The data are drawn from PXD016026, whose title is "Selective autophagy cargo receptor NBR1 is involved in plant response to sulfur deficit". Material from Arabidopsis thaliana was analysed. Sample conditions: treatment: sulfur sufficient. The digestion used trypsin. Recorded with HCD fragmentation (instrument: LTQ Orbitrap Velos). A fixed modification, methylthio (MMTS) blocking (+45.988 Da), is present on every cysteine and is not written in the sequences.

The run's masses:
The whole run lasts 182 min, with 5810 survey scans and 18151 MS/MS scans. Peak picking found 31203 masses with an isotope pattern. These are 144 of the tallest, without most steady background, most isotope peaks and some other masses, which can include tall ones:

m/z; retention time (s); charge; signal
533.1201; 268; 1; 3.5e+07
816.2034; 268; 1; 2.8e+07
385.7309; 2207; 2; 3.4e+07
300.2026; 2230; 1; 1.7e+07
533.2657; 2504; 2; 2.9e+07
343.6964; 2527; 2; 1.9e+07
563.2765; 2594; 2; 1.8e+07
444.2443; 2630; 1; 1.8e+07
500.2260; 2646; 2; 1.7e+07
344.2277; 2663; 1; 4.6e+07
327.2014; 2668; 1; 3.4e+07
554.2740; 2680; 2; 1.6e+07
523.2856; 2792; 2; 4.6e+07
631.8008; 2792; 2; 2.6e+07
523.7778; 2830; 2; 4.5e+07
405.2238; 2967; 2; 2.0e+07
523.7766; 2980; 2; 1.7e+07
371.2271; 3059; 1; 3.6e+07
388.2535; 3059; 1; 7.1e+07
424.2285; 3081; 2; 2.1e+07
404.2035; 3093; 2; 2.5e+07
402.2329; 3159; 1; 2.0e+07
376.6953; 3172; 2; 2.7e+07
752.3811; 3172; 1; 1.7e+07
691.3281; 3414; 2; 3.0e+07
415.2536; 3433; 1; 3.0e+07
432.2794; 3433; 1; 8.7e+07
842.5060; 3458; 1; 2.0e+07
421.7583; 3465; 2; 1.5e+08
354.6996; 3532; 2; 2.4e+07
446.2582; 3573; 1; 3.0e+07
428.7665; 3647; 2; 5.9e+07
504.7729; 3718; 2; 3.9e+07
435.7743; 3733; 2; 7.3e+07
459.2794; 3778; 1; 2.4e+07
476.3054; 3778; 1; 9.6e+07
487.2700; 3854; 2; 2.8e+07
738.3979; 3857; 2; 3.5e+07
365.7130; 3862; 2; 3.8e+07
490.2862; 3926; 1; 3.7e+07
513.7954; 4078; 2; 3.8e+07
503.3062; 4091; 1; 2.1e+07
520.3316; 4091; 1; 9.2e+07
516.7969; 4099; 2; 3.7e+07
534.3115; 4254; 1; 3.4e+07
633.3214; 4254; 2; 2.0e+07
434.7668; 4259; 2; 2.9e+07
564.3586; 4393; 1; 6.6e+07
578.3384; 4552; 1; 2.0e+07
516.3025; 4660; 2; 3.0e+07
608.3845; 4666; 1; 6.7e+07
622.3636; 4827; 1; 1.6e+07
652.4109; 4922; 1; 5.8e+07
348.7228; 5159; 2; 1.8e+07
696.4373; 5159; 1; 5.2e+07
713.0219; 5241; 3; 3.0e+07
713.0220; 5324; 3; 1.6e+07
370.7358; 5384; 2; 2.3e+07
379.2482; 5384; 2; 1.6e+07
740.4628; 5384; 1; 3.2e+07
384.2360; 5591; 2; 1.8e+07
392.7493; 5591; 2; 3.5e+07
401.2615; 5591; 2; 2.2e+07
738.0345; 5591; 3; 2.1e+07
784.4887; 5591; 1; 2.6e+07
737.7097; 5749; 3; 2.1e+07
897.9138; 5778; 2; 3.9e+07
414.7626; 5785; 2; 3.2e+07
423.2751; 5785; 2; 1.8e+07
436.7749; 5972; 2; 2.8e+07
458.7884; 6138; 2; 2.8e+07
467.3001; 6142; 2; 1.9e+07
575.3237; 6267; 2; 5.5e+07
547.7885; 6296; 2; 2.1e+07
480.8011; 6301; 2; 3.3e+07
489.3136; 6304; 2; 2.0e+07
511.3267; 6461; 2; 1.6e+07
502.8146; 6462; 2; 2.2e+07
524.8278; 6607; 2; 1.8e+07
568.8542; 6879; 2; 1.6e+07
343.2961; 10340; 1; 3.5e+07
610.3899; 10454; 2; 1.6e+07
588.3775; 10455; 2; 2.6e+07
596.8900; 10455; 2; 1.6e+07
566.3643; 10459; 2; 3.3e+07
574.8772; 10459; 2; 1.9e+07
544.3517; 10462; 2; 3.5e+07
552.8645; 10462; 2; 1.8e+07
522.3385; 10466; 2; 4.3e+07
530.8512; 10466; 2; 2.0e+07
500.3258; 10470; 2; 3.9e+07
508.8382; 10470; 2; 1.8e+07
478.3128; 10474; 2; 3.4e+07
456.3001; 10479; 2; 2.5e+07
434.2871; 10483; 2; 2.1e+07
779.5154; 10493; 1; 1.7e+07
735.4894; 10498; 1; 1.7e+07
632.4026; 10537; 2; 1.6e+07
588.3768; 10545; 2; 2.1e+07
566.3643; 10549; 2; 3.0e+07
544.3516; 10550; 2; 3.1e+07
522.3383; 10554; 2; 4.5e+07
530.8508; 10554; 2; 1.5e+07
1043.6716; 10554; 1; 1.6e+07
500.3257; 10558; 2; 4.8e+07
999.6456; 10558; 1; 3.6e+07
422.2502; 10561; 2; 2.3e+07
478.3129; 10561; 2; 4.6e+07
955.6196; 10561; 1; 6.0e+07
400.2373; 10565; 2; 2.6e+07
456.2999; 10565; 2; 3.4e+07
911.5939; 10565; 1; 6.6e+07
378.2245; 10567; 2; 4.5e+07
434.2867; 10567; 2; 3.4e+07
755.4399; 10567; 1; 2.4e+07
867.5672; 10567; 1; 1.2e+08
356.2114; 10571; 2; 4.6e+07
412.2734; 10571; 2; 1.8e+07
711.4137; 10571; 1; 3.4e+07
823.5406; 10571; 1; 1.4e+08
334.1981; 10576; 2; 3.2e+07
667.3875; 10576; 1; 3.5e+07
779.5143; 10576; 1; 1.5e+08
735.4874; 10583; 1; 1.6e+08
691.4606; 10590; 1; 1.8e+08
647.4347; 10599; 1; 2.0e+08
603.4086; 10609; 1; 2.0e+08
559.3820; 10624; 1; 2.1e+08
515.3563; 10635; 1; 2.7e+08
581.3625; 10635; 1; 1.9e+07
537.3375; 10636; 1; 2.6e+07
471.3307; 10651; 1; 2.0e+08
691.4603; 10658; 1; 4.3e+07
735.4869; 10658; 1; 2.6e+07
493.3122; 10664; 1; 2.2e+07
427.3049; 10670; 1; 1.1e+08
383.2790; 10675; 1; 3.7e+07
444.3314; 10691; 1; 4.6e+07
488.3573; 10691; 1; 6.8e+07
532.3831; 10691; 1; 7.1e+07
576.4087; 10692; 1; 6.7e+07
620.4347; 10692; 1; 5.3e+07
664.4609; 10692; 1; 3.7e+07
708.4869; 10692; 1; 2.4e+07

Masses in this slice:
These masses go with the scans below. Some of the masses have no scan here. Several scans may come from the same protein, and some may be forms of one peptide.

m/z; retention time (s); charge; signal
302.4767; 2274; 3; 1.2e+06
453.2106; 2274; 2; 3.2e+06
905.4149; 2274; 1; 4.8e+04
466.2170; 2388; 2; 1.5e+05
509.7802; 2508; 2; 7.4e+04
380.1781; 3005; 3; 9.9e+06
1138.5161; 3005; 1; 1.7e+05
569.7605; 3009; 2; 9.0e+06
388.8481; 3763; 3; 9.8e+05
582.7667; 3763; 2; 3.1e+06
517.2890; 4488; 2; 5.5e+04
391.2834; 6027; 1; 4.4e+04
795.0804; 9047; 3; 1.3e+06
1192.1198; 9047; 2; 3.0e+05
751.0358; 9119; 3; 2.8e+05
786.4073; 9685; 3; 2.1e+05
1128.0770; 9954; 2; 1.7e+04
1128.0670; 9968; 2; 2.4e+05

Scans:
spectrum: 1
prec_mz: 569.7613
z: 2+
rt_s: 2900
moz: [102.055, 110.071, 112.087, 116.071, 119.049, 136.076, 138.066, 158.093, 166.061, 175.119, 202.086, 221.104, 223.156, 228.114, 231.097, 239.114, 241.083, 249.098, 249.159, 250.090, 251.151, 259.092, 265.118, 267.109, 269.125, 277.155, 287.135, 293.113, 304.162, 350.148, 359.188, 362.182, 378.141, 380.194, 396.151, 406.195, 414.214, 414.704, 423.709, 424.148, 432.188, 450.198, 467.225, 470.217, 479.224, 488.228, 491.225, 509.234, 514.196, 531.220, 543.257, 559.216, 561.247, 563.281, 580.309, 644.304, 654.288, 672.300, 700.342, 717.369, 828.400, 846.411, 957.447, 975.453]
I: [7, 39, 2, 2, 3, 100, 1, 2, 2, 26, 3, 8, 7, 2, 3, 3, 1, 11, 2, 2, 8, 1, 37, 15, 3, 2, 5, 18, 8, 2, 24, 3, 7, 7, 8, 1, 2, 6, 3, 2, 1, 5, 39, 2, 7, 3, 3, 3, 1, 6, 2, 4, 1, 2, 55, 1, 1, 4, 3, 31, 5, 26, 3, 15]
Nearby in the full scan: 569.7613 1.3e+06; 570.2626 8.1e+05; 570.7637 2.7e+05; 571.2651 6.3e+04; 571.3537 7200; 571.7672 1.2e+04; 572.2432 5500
Annotation: {"imm. E": 102.055, "imm. H": 110.071, "imm. R-17": 112.087, "imm. Y": 136.076, "y_1-17": 158.093, "y_1": 175.119, "int. HL-28": 223.156, "int. EE-28": 231.097, "int. EH-28": 239.114, "int. EE-18": 241.083, "int. EH-18": 249.098, "int. LY-28": 249.159, "int. HL": 251.151, "int. EE": 259.092, "a_2": 265.118, "int. EH": 267.109, "int. LY": 277.155, "y_2-17": 287.135, "b_2": 293.113, "y_2": 304.162, "y_5^2": 359.188, "int. EHL-18": 362.182, "int. EEH-18": 378.141, "int. EHL": 380.194, "int. EEH": 396.151, "int. LYE": 406.195, "int. HLY": 414.214, "y_6-18^2": 414.704, "y_6^2": 423.709, "y_3-17": 450.198, "y_3": 467.225, "y_7-18^2": 479.224, "y_7^2": 488.228, "int. EEHL": 509.234, "a_4": 531.220, "int. EHLY": 543.257, "b_4": 559.216, "p-17^2": 561.247, "y_4-17": 563.281, "y_4": 580.309, "a_5": 644.304, "b_5-18": 654.288, "b_5": 672.300, "y_5-17": 700.342, "y_5": 717.369, "y_6-18": 828.400, "y_6": 846.411, "y_7-18": 957.447, "y_7": 975.453}
Call: YEEHLYER (very strong)

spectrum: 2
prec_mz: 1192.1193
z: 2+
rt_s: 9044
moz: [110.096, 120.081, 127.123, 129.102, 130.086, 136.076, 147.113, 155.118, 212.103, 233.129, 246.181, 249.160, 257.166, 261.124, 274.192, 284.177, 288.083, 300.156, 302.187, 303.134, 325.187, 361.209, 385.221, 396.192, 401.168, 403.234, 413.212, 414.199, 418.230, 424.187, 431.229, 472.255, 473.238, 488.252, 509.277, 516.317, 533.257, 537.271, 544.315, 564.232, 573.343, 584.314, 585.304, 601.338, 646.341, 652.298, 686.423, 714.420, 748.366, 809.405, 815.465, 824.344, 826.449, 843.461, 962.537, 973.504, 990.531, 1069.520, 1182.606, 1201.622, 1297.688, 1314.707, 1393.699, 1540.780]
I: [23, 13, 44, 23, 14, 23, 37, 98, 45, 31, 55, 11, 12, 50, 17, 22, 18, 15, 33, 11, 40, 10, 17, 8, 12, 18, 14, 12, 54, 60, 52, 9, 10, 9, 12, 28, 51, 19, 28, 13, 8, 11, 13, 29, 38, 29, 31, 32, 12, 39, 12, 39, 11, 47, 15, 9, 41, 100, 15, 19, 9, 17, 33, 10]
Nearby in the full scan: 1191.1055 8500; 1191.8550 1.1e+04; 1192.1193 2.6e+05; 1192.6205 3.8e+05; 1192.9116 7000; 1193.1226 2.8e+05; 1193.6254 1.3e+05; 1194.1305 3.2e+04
Annotation: {"imm. F": 120.081, "a_1": 127.123, "y_1-18": 129.102, "y_1-17": 130.086, "imm. Y": 136.076, "y_1": 147.113, "b_1": 155.118, "int. PN": 212.103, "int. PY-28": 233.129, "y_2": 246.181, "int. PY": 261.124, "a_2": 274.192, "b_2-18": 284.177, "int. DGD": 288.083, "int. ELG": 300.156, "b_2": 302.187, "int. PNL": 325.187, "y_3": 361.209, "int. IDGD": 401.168, "a_3": 403.234, "b_3-17": 414.199, "y_4": 418.230, "int. PYY": 424.187, "b_3": 431.229, "int. FPNL": 472.255, "int. NLPY": 488.252, "a_4": 516.317, "y_5": 533.257, "int. LPYY": 537.271, "b_4": 544.315, "a_5": 573.343, "b_5-17": 584.314, "int. PNLPY": 585.304, "b_5": 601.338, "y_6": 646.341, "int. PYYID": 652.298, "a_6": 686.423, "b_6": 714.420, "int. PNLPYY": 748.366, "y_7": 809.405, "a_7": 815.465, "b_7": 843.461, "a_8": 962.537, "b_8-17": 973.504, "b_8": 990.531, "y_9": 1069.520, "y_10": 1182.606, "b_10": 1201.622, "b_11-17": 1297.688, "b_11": 1314.707, "y_12": 1393.699, "y_13": 1540.780}
Call: (+26)-KFELGLEFPNLPYYIDGDVK (strong)

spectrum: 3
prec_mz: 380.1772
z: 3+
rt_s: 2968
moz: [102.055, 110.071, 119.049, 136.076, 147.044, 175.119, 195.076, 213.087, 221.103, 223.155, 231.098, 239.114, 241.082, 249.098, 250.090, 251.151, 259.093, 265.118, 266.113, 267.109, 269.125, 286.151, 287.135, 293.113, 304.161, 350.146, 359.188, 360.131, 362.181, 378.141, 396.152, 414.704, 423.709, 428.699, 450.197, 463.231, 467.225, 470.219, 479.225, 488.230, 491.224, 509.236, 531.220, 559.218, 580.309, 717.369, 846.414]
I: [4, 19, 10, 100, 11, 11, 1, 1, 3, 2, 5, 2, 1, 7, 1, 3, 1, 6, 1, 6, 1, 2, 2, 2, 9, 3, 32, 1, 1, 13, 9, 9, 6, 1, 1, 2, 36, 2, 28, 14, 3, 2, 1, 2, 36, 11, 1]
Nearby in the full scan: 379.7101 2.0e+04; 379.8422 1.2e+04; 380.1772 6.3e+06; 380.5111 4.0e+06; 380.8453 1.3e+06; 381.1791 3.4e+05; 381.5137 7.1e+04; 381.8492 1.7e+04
Same neutral mass as scan 1, in a different charge state. Shared peaks include that scan's y_2, y_3, y_4, y_5, y_5^2, y_6, y_6^2 and y_7^2.
Annotation: {"imm. E": 102.055, "imm. H": 110.071, "imm. Y": 136.076, "y_1": 175.119, "int. HL-28": 223.155, "int. EE-28": 231.098, "int. EH-28": 239.114, "int. EE-18": 241.082, "int. EH-18": 249.098, "int. HL": 251.151, "int. EE": 259.093, "a_2": 265.118, "int. EH": 267.109, "y_2-18": 286.151, "y_2-17": 287.135, "b_2": 293.113, "y_2": 304.161, "y_5^2": 359.188, "int. EEH-18": 378.141, "int. EEH": 396.152, "y_6-18^2": 414.704, "y_6^2": 423.709, "y_3-17": 450.197, "y_3": 467.225, "y_7-18^2": 479.225, "y_7^2": 488.230, "int. EEHL": 509.236, "a_4": 531.220, "b_4": 559.218, "y_4": 580.309, "y_5": 717.369, "y_6": 846.414}
Call: YEEHLYER (very strong)

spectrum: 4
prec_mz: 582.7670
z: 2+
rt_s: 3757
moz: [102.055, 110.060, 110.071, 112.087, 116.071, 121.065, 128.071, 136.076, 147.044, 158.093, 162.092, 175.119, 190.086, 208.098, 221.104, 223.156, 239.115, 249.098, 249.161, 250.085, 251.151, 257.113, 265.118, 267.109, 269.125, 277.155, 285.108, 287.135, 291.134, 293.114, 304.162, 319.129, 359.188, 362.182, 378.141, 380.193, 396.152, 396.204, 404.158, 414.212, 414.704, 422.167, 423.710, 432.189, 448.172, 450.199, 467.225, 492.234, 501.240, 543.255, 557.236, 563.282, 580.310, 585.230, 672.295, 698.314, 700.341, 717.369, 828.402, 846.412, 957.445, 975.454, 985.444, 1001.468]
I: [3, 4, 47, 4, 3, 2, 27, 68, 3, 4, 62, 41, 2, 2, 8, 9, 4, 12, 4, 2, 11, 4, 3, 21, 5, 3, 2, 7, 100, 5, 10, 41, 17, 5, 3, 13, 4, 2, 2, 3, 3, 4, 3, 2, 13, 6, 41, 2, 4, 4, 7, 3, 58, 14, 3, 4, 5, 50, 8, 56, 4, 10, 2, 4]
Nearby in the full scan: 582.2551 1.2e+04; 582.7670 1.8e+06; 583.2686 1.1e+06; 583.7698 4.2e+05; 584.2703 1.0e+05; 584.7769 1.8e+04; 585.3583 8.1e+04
Relative to scan 3, the neutral mass is about 26.01 Da heavier. Recurring here: scan 3's y_1, y_2, y_3, y_4, y_5, y_5^2, y_6 and y_6^2. Shifted by that mass: scan 3's b_2 to 319.129, b_4 to 585.230.
Annotation: {"imm. E": 102.055, "imm. H": 110.071, "imm. R-17": 112.087, "imm. Y": 136.076, "y_1-17": 158.093, "a_1": 162.092, "y_1": 175.119, "b_1": 190.086, "int. HL-28": 223.156, "int. EH-28": 239.115, "int. EH-18": 249.098, "int. LY-28": 249.161, "int. HL": 251.151, "int. YE-28": 265.118, "int. EH": 267.109, "int. LY": 277.155, "y_2-17": 287.135, "a_2": 291.134, "int. YE": 293.114, "y_2": 304.162, "b_2": 319.129, "y_5^2": 359.188, "int. EHL-18": 362.182, "int. EEH-18": 378.141, "int. EHL": 380.193, "int. EEH": 396.152, "int. HLY": 414.212, "y_6-18^2": 414.704, "y_6^2": 423.710, "b_3": 448.172, "y_3-17": 450.199, "y_3": 467.225, "int. EHLY": 543.255, "a_4": 557.236, "y_4-17": 563.282, "y_4": 580.310, "b_4": 585.230, "b_5": 698.314, "y_5-17": 700.341, "y_5": 717.369, "y_6-18": 828.402, "y_6": 846.412, "y_7-18": 957.445, "y_7": 975.454}
Call: (+26)-YEEHLYER (strong)

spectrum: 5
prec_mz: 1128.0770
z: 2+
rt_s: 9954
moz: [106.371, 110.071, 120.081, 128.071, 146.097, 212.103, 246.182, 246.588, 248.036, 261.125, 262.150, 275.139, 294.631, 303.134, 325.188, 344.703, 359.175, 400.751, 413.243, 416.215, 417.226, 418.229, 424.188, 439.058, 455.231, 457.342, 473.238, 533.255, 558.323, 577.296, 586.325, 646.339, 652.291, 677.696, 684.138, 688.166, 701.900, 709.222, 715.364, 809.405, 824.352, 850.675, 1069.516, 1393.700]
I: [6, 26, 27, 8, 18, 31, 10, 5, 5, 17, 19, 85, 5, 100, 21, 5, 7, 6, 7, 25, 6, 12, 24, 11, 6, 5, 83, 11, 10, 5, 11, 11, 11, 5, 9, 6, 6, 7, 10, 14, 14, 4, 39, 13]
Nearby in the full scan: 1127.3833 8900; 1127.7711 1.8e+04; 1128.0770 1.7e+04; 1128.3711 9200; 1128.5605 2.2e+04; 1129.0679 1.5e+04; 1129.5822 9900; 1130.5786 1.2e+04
Compared with scan 2, the neutral mass is about 128.08 Da lighter. The peaks in common include scan 2's y_2, y_4, y_5, y_6, y_7, y_9 and y_12. Moved by the same mass: that scan's b_6 to 586.325 (b_5 here), b_7 to 715.364 (b_6 here).
Annotation: {"imm. F": 120.081, "a_1": 146.097, "int. PN": 212.103, "y_2": 246.182, "int. PY": 261.125, "a_2": 275.139, "b_2": 303.134, "int. PNL": 325.188, "b_3": 416.215, "y_4": 418.229, "int. PYY": 424.188, "b_4-18": 455.231, "b_4": 473.238, "y_5": 533.255, "b_5": 586.325, "y_6": 646.339, "b_6": 715.364, "y_7": 809.405, "y_9": 1069.516, "y_12": 1393.700}
Call: (+26)-FELGLEFPNLPYYIDGDVK (strong)

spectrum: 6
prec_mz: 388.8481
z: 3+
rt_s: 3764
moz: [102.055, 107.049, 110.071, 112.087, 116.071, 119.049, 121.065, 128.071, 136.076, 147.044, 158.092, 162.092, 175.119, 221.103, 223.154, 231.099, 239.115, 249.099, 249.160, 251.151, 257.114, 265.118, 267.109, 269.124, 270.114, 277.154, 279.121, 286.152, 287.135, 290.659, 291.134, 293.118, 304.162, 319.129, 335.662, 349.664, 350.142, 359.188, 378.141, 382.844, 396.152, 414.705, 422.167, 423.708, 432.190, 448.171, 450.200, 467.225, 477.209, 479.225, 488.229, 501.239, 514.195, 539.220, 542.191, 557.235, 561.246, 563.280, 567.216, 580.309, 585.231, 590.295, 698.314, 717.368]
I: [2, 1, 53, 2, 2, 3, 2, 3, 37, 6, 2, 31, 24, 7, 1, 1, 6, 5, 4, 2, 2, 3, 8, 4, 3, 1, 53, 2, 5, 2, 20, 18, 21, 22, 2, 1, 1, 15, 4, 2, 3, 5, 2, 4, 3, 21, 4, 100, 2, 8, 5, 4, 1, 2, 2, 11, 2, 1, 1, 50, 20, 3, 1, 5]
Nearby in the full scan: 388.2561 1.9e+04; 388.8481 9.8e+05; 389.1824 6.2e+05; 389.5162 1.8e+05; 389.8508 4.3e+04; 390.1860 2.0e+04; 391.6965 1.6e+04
The same neutral mass as scan 4, in a different charge state and at about the same time. Recurring here: that scan's b_5, y_1, y_2, y_3, y_4, y_5, y_5^2 and y_6^2.
Annotation: {"imm. E": 102.055, "imm. H": 110.071, "imm. R-17": 112.087, "imm. Y": 136.076, "y_1-17": 158.092, "a_1": 162.092, "y_1": 175.119, "int. HL-28": 223.154, "int. EH-28": 239.115, "int. EH-18": 249.099, "int. LY-28": 249.160, "int. HL": 251.151, "int. EH": 267.109, "int. LY": 277.154, "y_2-18": 286.152, "y_2-17": 287.135, "y_4^2": 290.659, "a_2": 291.134, "b_4^2": 293.118, "y_2": 304.162, "b_2": 319.129, "b_5^2": 349.664, "y_5^2": 359.188, "int. EEH-18": 378.141, "p-18^3": 382.844, "int. EEH": 396.152, "y_6-18^2": 414.705, "y_6^2": 423.708, "b_3": 448.171, "y_3-17": 450.200, "y_3": 467.225, "y_7-18^2": 479.225, "y_7^2": 488.229, "a_4": 557.235, "y_4-17": 563.280, "b_4-18": 567.216, "y_4": 580.309, "b_4": 585.231, "b_5": 698.314, "y_5": 717.368}
Call: (+26)-YEEHLYER (strong)

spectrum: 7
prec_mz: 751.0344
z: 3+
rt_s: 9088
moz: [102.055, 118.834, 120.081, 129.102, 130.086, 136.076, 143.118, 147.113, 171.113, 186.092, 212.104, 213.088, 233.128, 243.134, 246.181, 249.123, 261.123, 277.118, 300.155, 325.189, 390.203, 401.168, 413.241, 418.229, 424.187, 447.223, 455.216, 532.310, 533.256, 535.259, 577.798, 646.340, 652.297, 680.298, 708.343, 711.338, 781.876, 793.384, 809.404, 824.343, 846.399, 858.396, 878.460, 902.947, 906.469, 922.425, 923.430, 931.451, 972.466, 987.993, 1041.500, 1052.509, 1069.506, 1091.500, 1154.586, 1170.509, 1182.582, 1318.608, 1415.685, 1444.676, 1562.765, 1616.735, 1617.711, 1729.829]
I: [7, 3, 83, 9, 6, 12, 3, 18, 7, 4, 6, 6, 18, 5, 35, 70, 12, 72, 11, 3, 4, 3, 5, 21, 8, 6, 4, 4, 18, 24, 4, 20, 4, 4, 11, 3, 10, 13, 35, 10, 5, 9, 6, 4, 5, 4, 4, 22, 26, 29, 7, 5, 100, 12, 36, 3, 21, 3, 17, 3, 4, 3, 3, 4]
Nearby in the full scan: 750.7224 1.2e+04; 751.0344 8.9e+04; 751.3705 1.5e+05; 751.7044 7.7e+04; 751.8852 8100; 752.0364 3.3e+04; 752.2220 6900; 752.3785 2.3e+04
Annotation: nothing assigned
Call: unknown

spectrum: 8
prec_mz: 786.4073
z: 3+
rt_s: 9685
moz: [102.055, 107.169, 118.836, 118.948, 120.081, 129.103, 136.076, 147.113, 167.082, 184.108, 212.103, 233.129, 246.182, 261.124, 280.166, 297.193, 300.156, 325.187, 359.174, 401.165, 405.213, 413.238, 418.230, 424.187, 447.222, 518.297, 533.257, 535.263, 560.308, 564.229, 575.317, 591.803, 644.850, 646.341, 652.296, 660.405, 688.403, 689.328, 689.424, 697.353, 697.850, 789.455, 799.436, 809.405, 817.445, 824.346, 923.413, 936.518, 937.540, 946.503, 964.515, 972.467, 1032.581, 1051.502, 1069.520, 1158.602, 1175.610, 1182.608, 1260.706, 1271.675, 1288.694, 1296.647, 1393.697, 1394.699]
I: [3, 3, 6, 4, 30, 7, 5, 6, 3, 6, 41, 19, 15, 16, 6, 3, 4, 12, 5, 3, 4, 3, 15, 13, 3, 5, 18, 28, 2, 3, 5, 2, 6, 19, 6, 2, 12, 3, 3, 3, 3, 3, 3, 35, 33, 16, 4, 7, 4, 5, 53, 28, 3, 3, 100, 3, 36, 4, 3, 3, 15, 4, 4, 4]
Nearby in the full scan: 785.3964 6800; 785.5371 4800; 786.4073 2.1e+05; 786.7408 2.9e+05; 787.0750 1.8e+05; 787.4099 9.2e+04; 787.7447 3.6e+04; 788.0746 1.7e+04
Against scan 2, this peptide measures about 26.02 Da lighter. Recurring here: that scan's y_2, y_4, y_5, y_6, y_7, y_9, y_10 and y_12. Moved by the same mass: that scan's b_3 to 405.213, b_4 to 518.297, b_5 to 575.317, b_6 to 688.403, b_7 to 817.445.
Annotation: {"imm. E": 102.055, "imm. F": 120.081, "y_1-18": 129.103, "imm. Y": 136.076, "y_1": 147.113, "int. PN-28": 184.108, "int. PN": 212.103, "int. PY-28": 233.129, "y_2": 246.182, "int. PY": 261.124, "int. ELG": 300.156, "int. PNL": 325.187, "int. FPN": 359.174, "int. IDGD": 401.165, "b_3": 405.213, "int. ELGL": 413.238, "y_4": 418.230, "int. PYY": 424.187, "int. FELG": 447.222, "b_4": 518.297, "y_5": 533.257, "y_9^2": 535.263, "b_5": 575.317, "y_10^2": 591.803, "b_11^2": 644.850, "y_6": 646.341, "int. PYYID": 652.296, "a_6": 660.405, "b_6": 688.403, "y_12^2": 697.353, "y_12^2 13C": 697.850, "a_7": 789.455, "b_7-18": 799.436, "y_7": 809.405, "b_7": 817.445, "a_8": 936.518, "b_8-18": 946.503, "b_8": 964.515, "y_8": 972.467, "y_9-18": 1051.502, "y_9": 1069.520, "b_10": 1175.610, "y_10": 1182.608, "a_11": 1260.706, "b_11-17": 1271.675, "b_11": 1288.694, "y_11": 1296.647, "y_12": 1393.697, "y_12 13C": 1394.699}
Call: KFELGLEFPNLPYYIDGDVK (very strong)

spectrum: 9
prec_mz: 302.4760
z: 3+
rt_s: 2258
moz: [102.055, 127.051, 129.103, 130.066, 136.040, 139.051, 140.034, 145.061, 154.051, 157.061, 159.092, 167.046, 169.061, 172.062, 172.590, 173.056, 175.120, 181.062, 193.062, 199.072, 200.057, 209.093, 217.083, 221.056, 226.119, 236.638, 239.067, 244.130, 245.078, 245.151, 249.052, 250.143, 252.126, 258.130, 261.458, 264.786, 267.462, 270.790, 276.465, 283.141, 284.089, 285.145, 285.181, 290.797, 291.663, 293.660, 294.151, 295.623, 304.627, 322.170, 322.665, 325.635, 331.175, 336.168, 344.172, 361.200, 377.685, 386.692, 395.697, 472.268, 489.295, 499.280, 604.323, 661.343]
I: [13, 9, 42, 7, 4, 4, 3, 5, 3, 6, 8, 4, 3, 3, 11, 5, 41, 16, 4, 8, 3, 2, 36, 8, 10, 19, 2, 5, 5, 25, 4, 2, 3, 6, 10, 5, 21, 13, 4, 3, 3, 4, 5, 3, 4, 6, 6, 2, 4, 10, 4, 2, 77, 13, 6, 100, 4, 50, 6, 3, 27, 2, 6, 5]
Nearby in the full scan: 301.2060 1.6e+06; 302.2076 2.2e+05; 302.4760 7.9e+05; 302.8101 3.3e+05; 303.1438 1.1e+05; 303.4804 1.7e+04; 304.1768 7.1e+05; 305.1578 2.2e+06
Annotation: {"imm. E": 102.055, "int. GD-28": 145.061, "imm. W": 159.092, "y_2-17^2": 172.590, "int. GD": 173.056, "y_1": 175.120, "a_2": 217.083, "y_3-17^2": 236.638, "int. DK": 244.130, "b_2": 245.078, "y_3^2": 245.151, "b_3-18": 284.089, "y_4-18^2": 293.660, "y_4-17^2": 294.151, "y_5-18^2": 322.170, "y_5-17^2": 322.665, "y_5^2": 331.175, "y_2-17": 344.172, "y_2": 361.200, "y_6-18^2": 386.692, "y_6^2": 395.697, "y_3-17": 472.268, "y_3": 489.295, "y_4": 604.323, "y_5": 661.343}
Call: DEGDKWR (very strong)

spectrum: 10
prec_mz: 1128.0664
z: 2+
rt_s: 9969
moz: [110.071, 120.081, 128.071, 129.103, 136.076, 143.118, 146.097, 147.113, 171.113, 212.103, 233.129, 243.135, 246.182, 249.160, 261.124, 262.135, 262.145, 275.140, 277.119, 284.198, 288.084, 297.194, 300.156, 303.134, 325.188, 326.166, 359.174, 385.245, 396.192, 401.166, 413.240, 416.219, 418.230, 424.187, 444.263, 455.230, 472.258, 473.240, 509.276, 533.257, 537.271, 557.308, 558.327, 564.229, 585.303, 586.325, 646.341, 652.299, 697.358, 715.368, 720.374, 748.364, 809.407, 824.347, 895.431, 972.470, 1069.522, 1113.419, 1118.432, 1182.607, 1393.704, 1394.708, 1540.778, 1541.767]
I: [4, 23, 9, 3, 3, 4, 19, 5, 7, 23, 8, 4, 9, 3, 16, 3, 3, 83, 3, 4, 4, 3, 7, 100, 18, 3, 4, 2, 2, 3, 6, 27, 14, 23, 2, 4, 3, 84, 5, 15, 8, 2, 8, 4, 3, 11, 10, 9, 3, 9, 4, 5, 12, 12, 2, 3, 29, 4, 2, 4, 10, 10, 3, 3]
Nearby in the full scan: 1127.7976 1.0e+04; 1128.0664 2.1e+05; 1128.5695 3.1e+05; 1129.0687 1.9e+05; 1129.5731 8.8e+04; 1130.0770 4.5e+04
Same precursor as scan 5 and at about the same time. The peaks in common include scan 5's b_6, y_2, y_4, y_5, y_6, y_7, y_9 and y_12.
Annotation: {"imm. F": 120.081, "y_1-18": 129.103, "imm. Y": 136.076, "int. LG-28": 143.118, "a_1": 146.097, "y_1": 147.113, "int. LG": 171.113, "int. PN": 212.103, "int. PY-28": 233.129, "int. EL": 243.135, "y_2": 246.182, "int. PY": 261.124, "a_2": 275.140, "int. EF": 277.119, "int. LGL": 284.198, "int. DGD": 288.084, "int. ELG": 300.156, "b_2": 303.134, "int. PNL": 325.188, "int. FPN": 359.174, "int. IDGD": 401.166, "int. ELGL": 413.240, "b_3": 416.219, "y_4": 418.230, "int. PYY": 424.187, "b_4-18": 455.230, "int. FPNL": 472.258, "b_4": 473.240, "y_5": 533.257, "int. LPYY": 537.271, "a_5": 558.327, "int. PNLPY": 585.303, "b_5": 586.325, "y_6": 646.341, "int. PYYID": 652.299, "y_12^2": 697.358, "b_6": 715.368, "int. PNLPYY": 748.364, "y_7": 809.407, "y_8": 972.470, "y_9": 1069.522, "y_10": 1182.607, "y_12": 1393.704, "y_12 13C": 1394.708, "y_13": 1540.778}
Call: (+26)-FELGLEFPNLPYYIDGDVK (strong)

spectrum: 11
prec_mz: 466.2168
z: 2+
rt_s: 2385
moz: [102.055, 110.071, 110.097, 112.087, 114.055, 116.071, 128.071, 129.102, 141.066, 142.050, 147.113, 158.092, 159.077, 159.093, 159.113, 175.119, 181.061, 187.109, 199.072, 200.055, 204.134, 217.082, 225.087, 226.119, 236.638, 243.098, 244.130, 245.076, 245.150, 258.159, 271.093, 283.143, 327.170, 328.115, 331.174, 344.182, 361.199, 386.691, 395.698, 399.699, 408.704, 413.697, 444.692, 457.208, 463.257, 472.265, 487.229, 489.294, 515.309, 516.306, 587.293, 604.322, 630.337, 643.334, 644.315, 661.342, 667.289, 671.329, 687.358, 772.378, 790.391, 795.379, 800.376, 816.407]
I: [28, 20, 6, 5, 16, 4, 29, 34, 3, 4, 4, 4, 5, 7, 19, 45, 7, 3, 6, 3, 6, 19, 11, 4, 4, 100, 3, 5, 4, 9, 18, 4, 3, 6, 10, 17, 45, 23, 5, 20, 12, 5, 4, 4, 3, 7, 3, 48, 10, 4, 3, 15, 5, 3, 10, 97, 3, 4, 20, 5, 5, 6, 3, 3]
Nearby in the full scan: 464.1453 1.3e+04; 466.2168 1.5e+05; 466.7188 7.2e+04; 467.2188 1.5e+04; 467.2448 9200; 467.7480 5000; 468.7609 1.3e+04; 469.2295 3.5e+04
Relative to scan 9, this peptide measures about 26.01 Da heavier. Recurring here: that scan's y_1, y_2, y_3, y_4, y_5, y_5^2 and y_6^2. Shifted by that mass: scan 9's b_2 to 271.093.
Annotation: {"imm. E": 102.055, "imm. R-17": 112.087, "a_1": 114.055, "b_1": 142.050, "y_1-17": 158.092, "imm. W": 159.093, "y_1": 175.119, "a_2": 243.098, "int. DK": 244.130, "b_2": 271.093, "b_3": 328.115, "y_5^2": 331.174, "y_2": 361.199, "y_6-18^2": 386.691, "y_6^2": 395.698, "p-18^2": 457.208, "y_3-17": 472.265, "int. GDKW": 487.229, "y_3": 489.294, "y_4-17": 587.293, "y_4": 604.322, "y_5-18": 643.334, "y_5-17": 644.315, "y_5": 661.342, "y_6-18": 772.378, "y_6": 790.391}
Call: (+26)-DEGDKWR (strong)

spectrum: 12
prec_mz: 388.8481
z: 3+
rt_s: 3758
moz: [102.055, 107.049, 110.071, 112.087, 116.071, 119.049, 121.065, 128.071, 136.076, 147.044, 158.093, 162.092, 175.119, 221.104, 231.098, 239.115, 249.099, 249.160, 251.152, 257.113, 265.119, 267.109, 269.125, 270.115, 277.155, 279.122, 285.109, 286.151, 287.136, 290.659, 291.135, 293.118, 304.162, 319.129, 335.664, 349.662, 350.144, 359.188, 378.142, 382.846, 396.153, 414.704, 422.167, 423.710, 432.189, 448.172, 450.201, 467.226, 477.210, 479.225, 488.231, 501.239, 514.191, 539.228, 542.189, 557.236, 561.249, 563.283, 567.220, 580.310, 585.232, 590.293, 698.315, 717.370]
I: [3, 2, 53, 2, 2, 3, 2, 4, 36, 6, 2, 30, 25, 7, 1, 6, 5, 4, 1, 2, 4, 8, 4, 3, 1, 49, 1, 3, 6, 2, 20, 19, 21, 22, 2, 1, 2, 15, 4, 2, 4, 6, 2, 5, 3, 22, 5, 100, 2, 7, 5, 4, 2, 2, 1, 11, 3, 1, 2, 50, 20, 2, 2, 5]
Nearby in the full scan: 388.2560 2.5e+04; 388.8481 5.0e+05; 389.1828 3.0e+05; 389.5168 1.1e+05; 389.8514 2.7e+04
The same precursor as scan 6 and at about the same time. Shared peaks include scan 6's y_2, y_3, y_4, y_4^2, y_5, y_5^2, y_6^2 and y_7^2.
Annotation: {"imm. E": 102.055, "imm. H": 110.071, "imm. R-17": 112.087, "imm. Y": 136.076, "y_1-17": 158.093, "a_1": 162.092, "y_1": 175.119, "int. EH-28": 239.115, "int. EH-18": 249.099, "int. LY-28": 249.160, "int. HL": 251.152, "int. EH": 267.109, "int. LY": 277.155, "y_2-18": 286.151, "y_2-17": 287.136, "y_4^2": 290.659, "a_2": 291.135, "b_4^2": 293.118, "y_2": 304.162, "b_2": 319.129, "b_5^2": 349.662, "y_5^2": 359.188, "int. EEH-18": 378.142, "p-18^3": 382.846, "int. EEH": 396.153, "y_6-18^2": 414.704, "y_6^2": 423.710, "b_3": 448.172, "y_3-17": 450.201, "y_3": 467.226, "y_7-18^2": 479.225, "y_7^2": 488.231, "a_4": 557.236, "y_4-17": 563.283, "b_4-18": 567.220, "y_4": 580.310, "b_4": 585.232, "b_5": 698.315, "y_5": 717.370}
Call: (+26)-YEEHLYER (strong)

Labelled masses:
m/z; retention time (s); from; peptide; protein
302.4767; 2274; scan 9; DEGDKWR; Glutathione S-transferase class-mu 26 kDa isozyme (P08515)
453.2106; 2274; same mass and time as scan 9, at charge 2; DEGDKWR; Glutathione S-transferase class-mu 26 kDa isozyme (P08515)
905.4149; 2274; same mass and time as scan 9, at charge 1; DEGDKWR; Glutathione S-transferase class-mu 26 kDa isozyme (P08515)
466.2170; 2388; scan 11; (+26)-DEGDKWR; Glutathione S-transferase class-mu 26 kDa isozyme (P08515)
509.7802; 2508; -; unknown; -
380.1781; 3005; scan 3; YEEHLYER; Glutathione S-transferase class-mu 26 kDa isozyme (P08515)
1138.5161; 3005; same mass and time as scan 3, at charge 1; YEEHLYER; Glutathione S-transferase class-mu 26 kDa isozyme (P08515)
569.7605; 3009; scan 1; YEEHLYER; Glutathione S-transferase class-mu 26 kDa isozyme (P08515)
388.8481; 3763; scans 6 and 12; (+26)-YEEHLYER; Glutathione S-transferase class-mu 26 kDa isozyme (P08515)
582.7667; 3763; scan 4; (+26)-YEEHLYER; Glutathione S-transferase class-mu 26 kDa isozyme (P08515)
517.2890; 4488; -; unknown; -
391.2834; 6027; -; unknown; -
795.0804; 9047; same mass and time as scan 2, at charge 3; (+26)-KFELGLEFPNLPYYIDGDVK; Glutathione S-transferase class-mu 26 kDa isozyme (P08515)
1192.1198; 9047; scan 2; (+26)-KFELGLEFPNLPYYIDGDVK; Glutathione S-transferase class-mu 26 kDa isozyme (P08515)
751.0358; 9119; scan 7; unknown; -
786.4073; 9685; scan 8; KFELGLEFPNLPYYIDGDVK; Glutathione S-transferase class-mu 26 kDa isozyme (P08515)
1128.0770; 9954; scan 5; (+26)-FELGLEFPNLPYYIDGDVK; Glutathione S-transferase class-mu 26 kDa isozyme (P08515)
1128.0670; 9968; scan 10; (+26)-FELGLEFPNLPYYIDGDVK; Glutathione S-transferase class-mu 26 kDa isozyme (P08515)

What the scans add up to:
- Scans 1, 2, 3, 4, 5, 6, 8, 9, 10, 11 and 12: 4 peptides of Glutathione S-transferase class-mu 26 kDa isozyme (P08515, Schistosoma japonicum). These scans cover residues 28-42 and 45-64 of its 218 residues.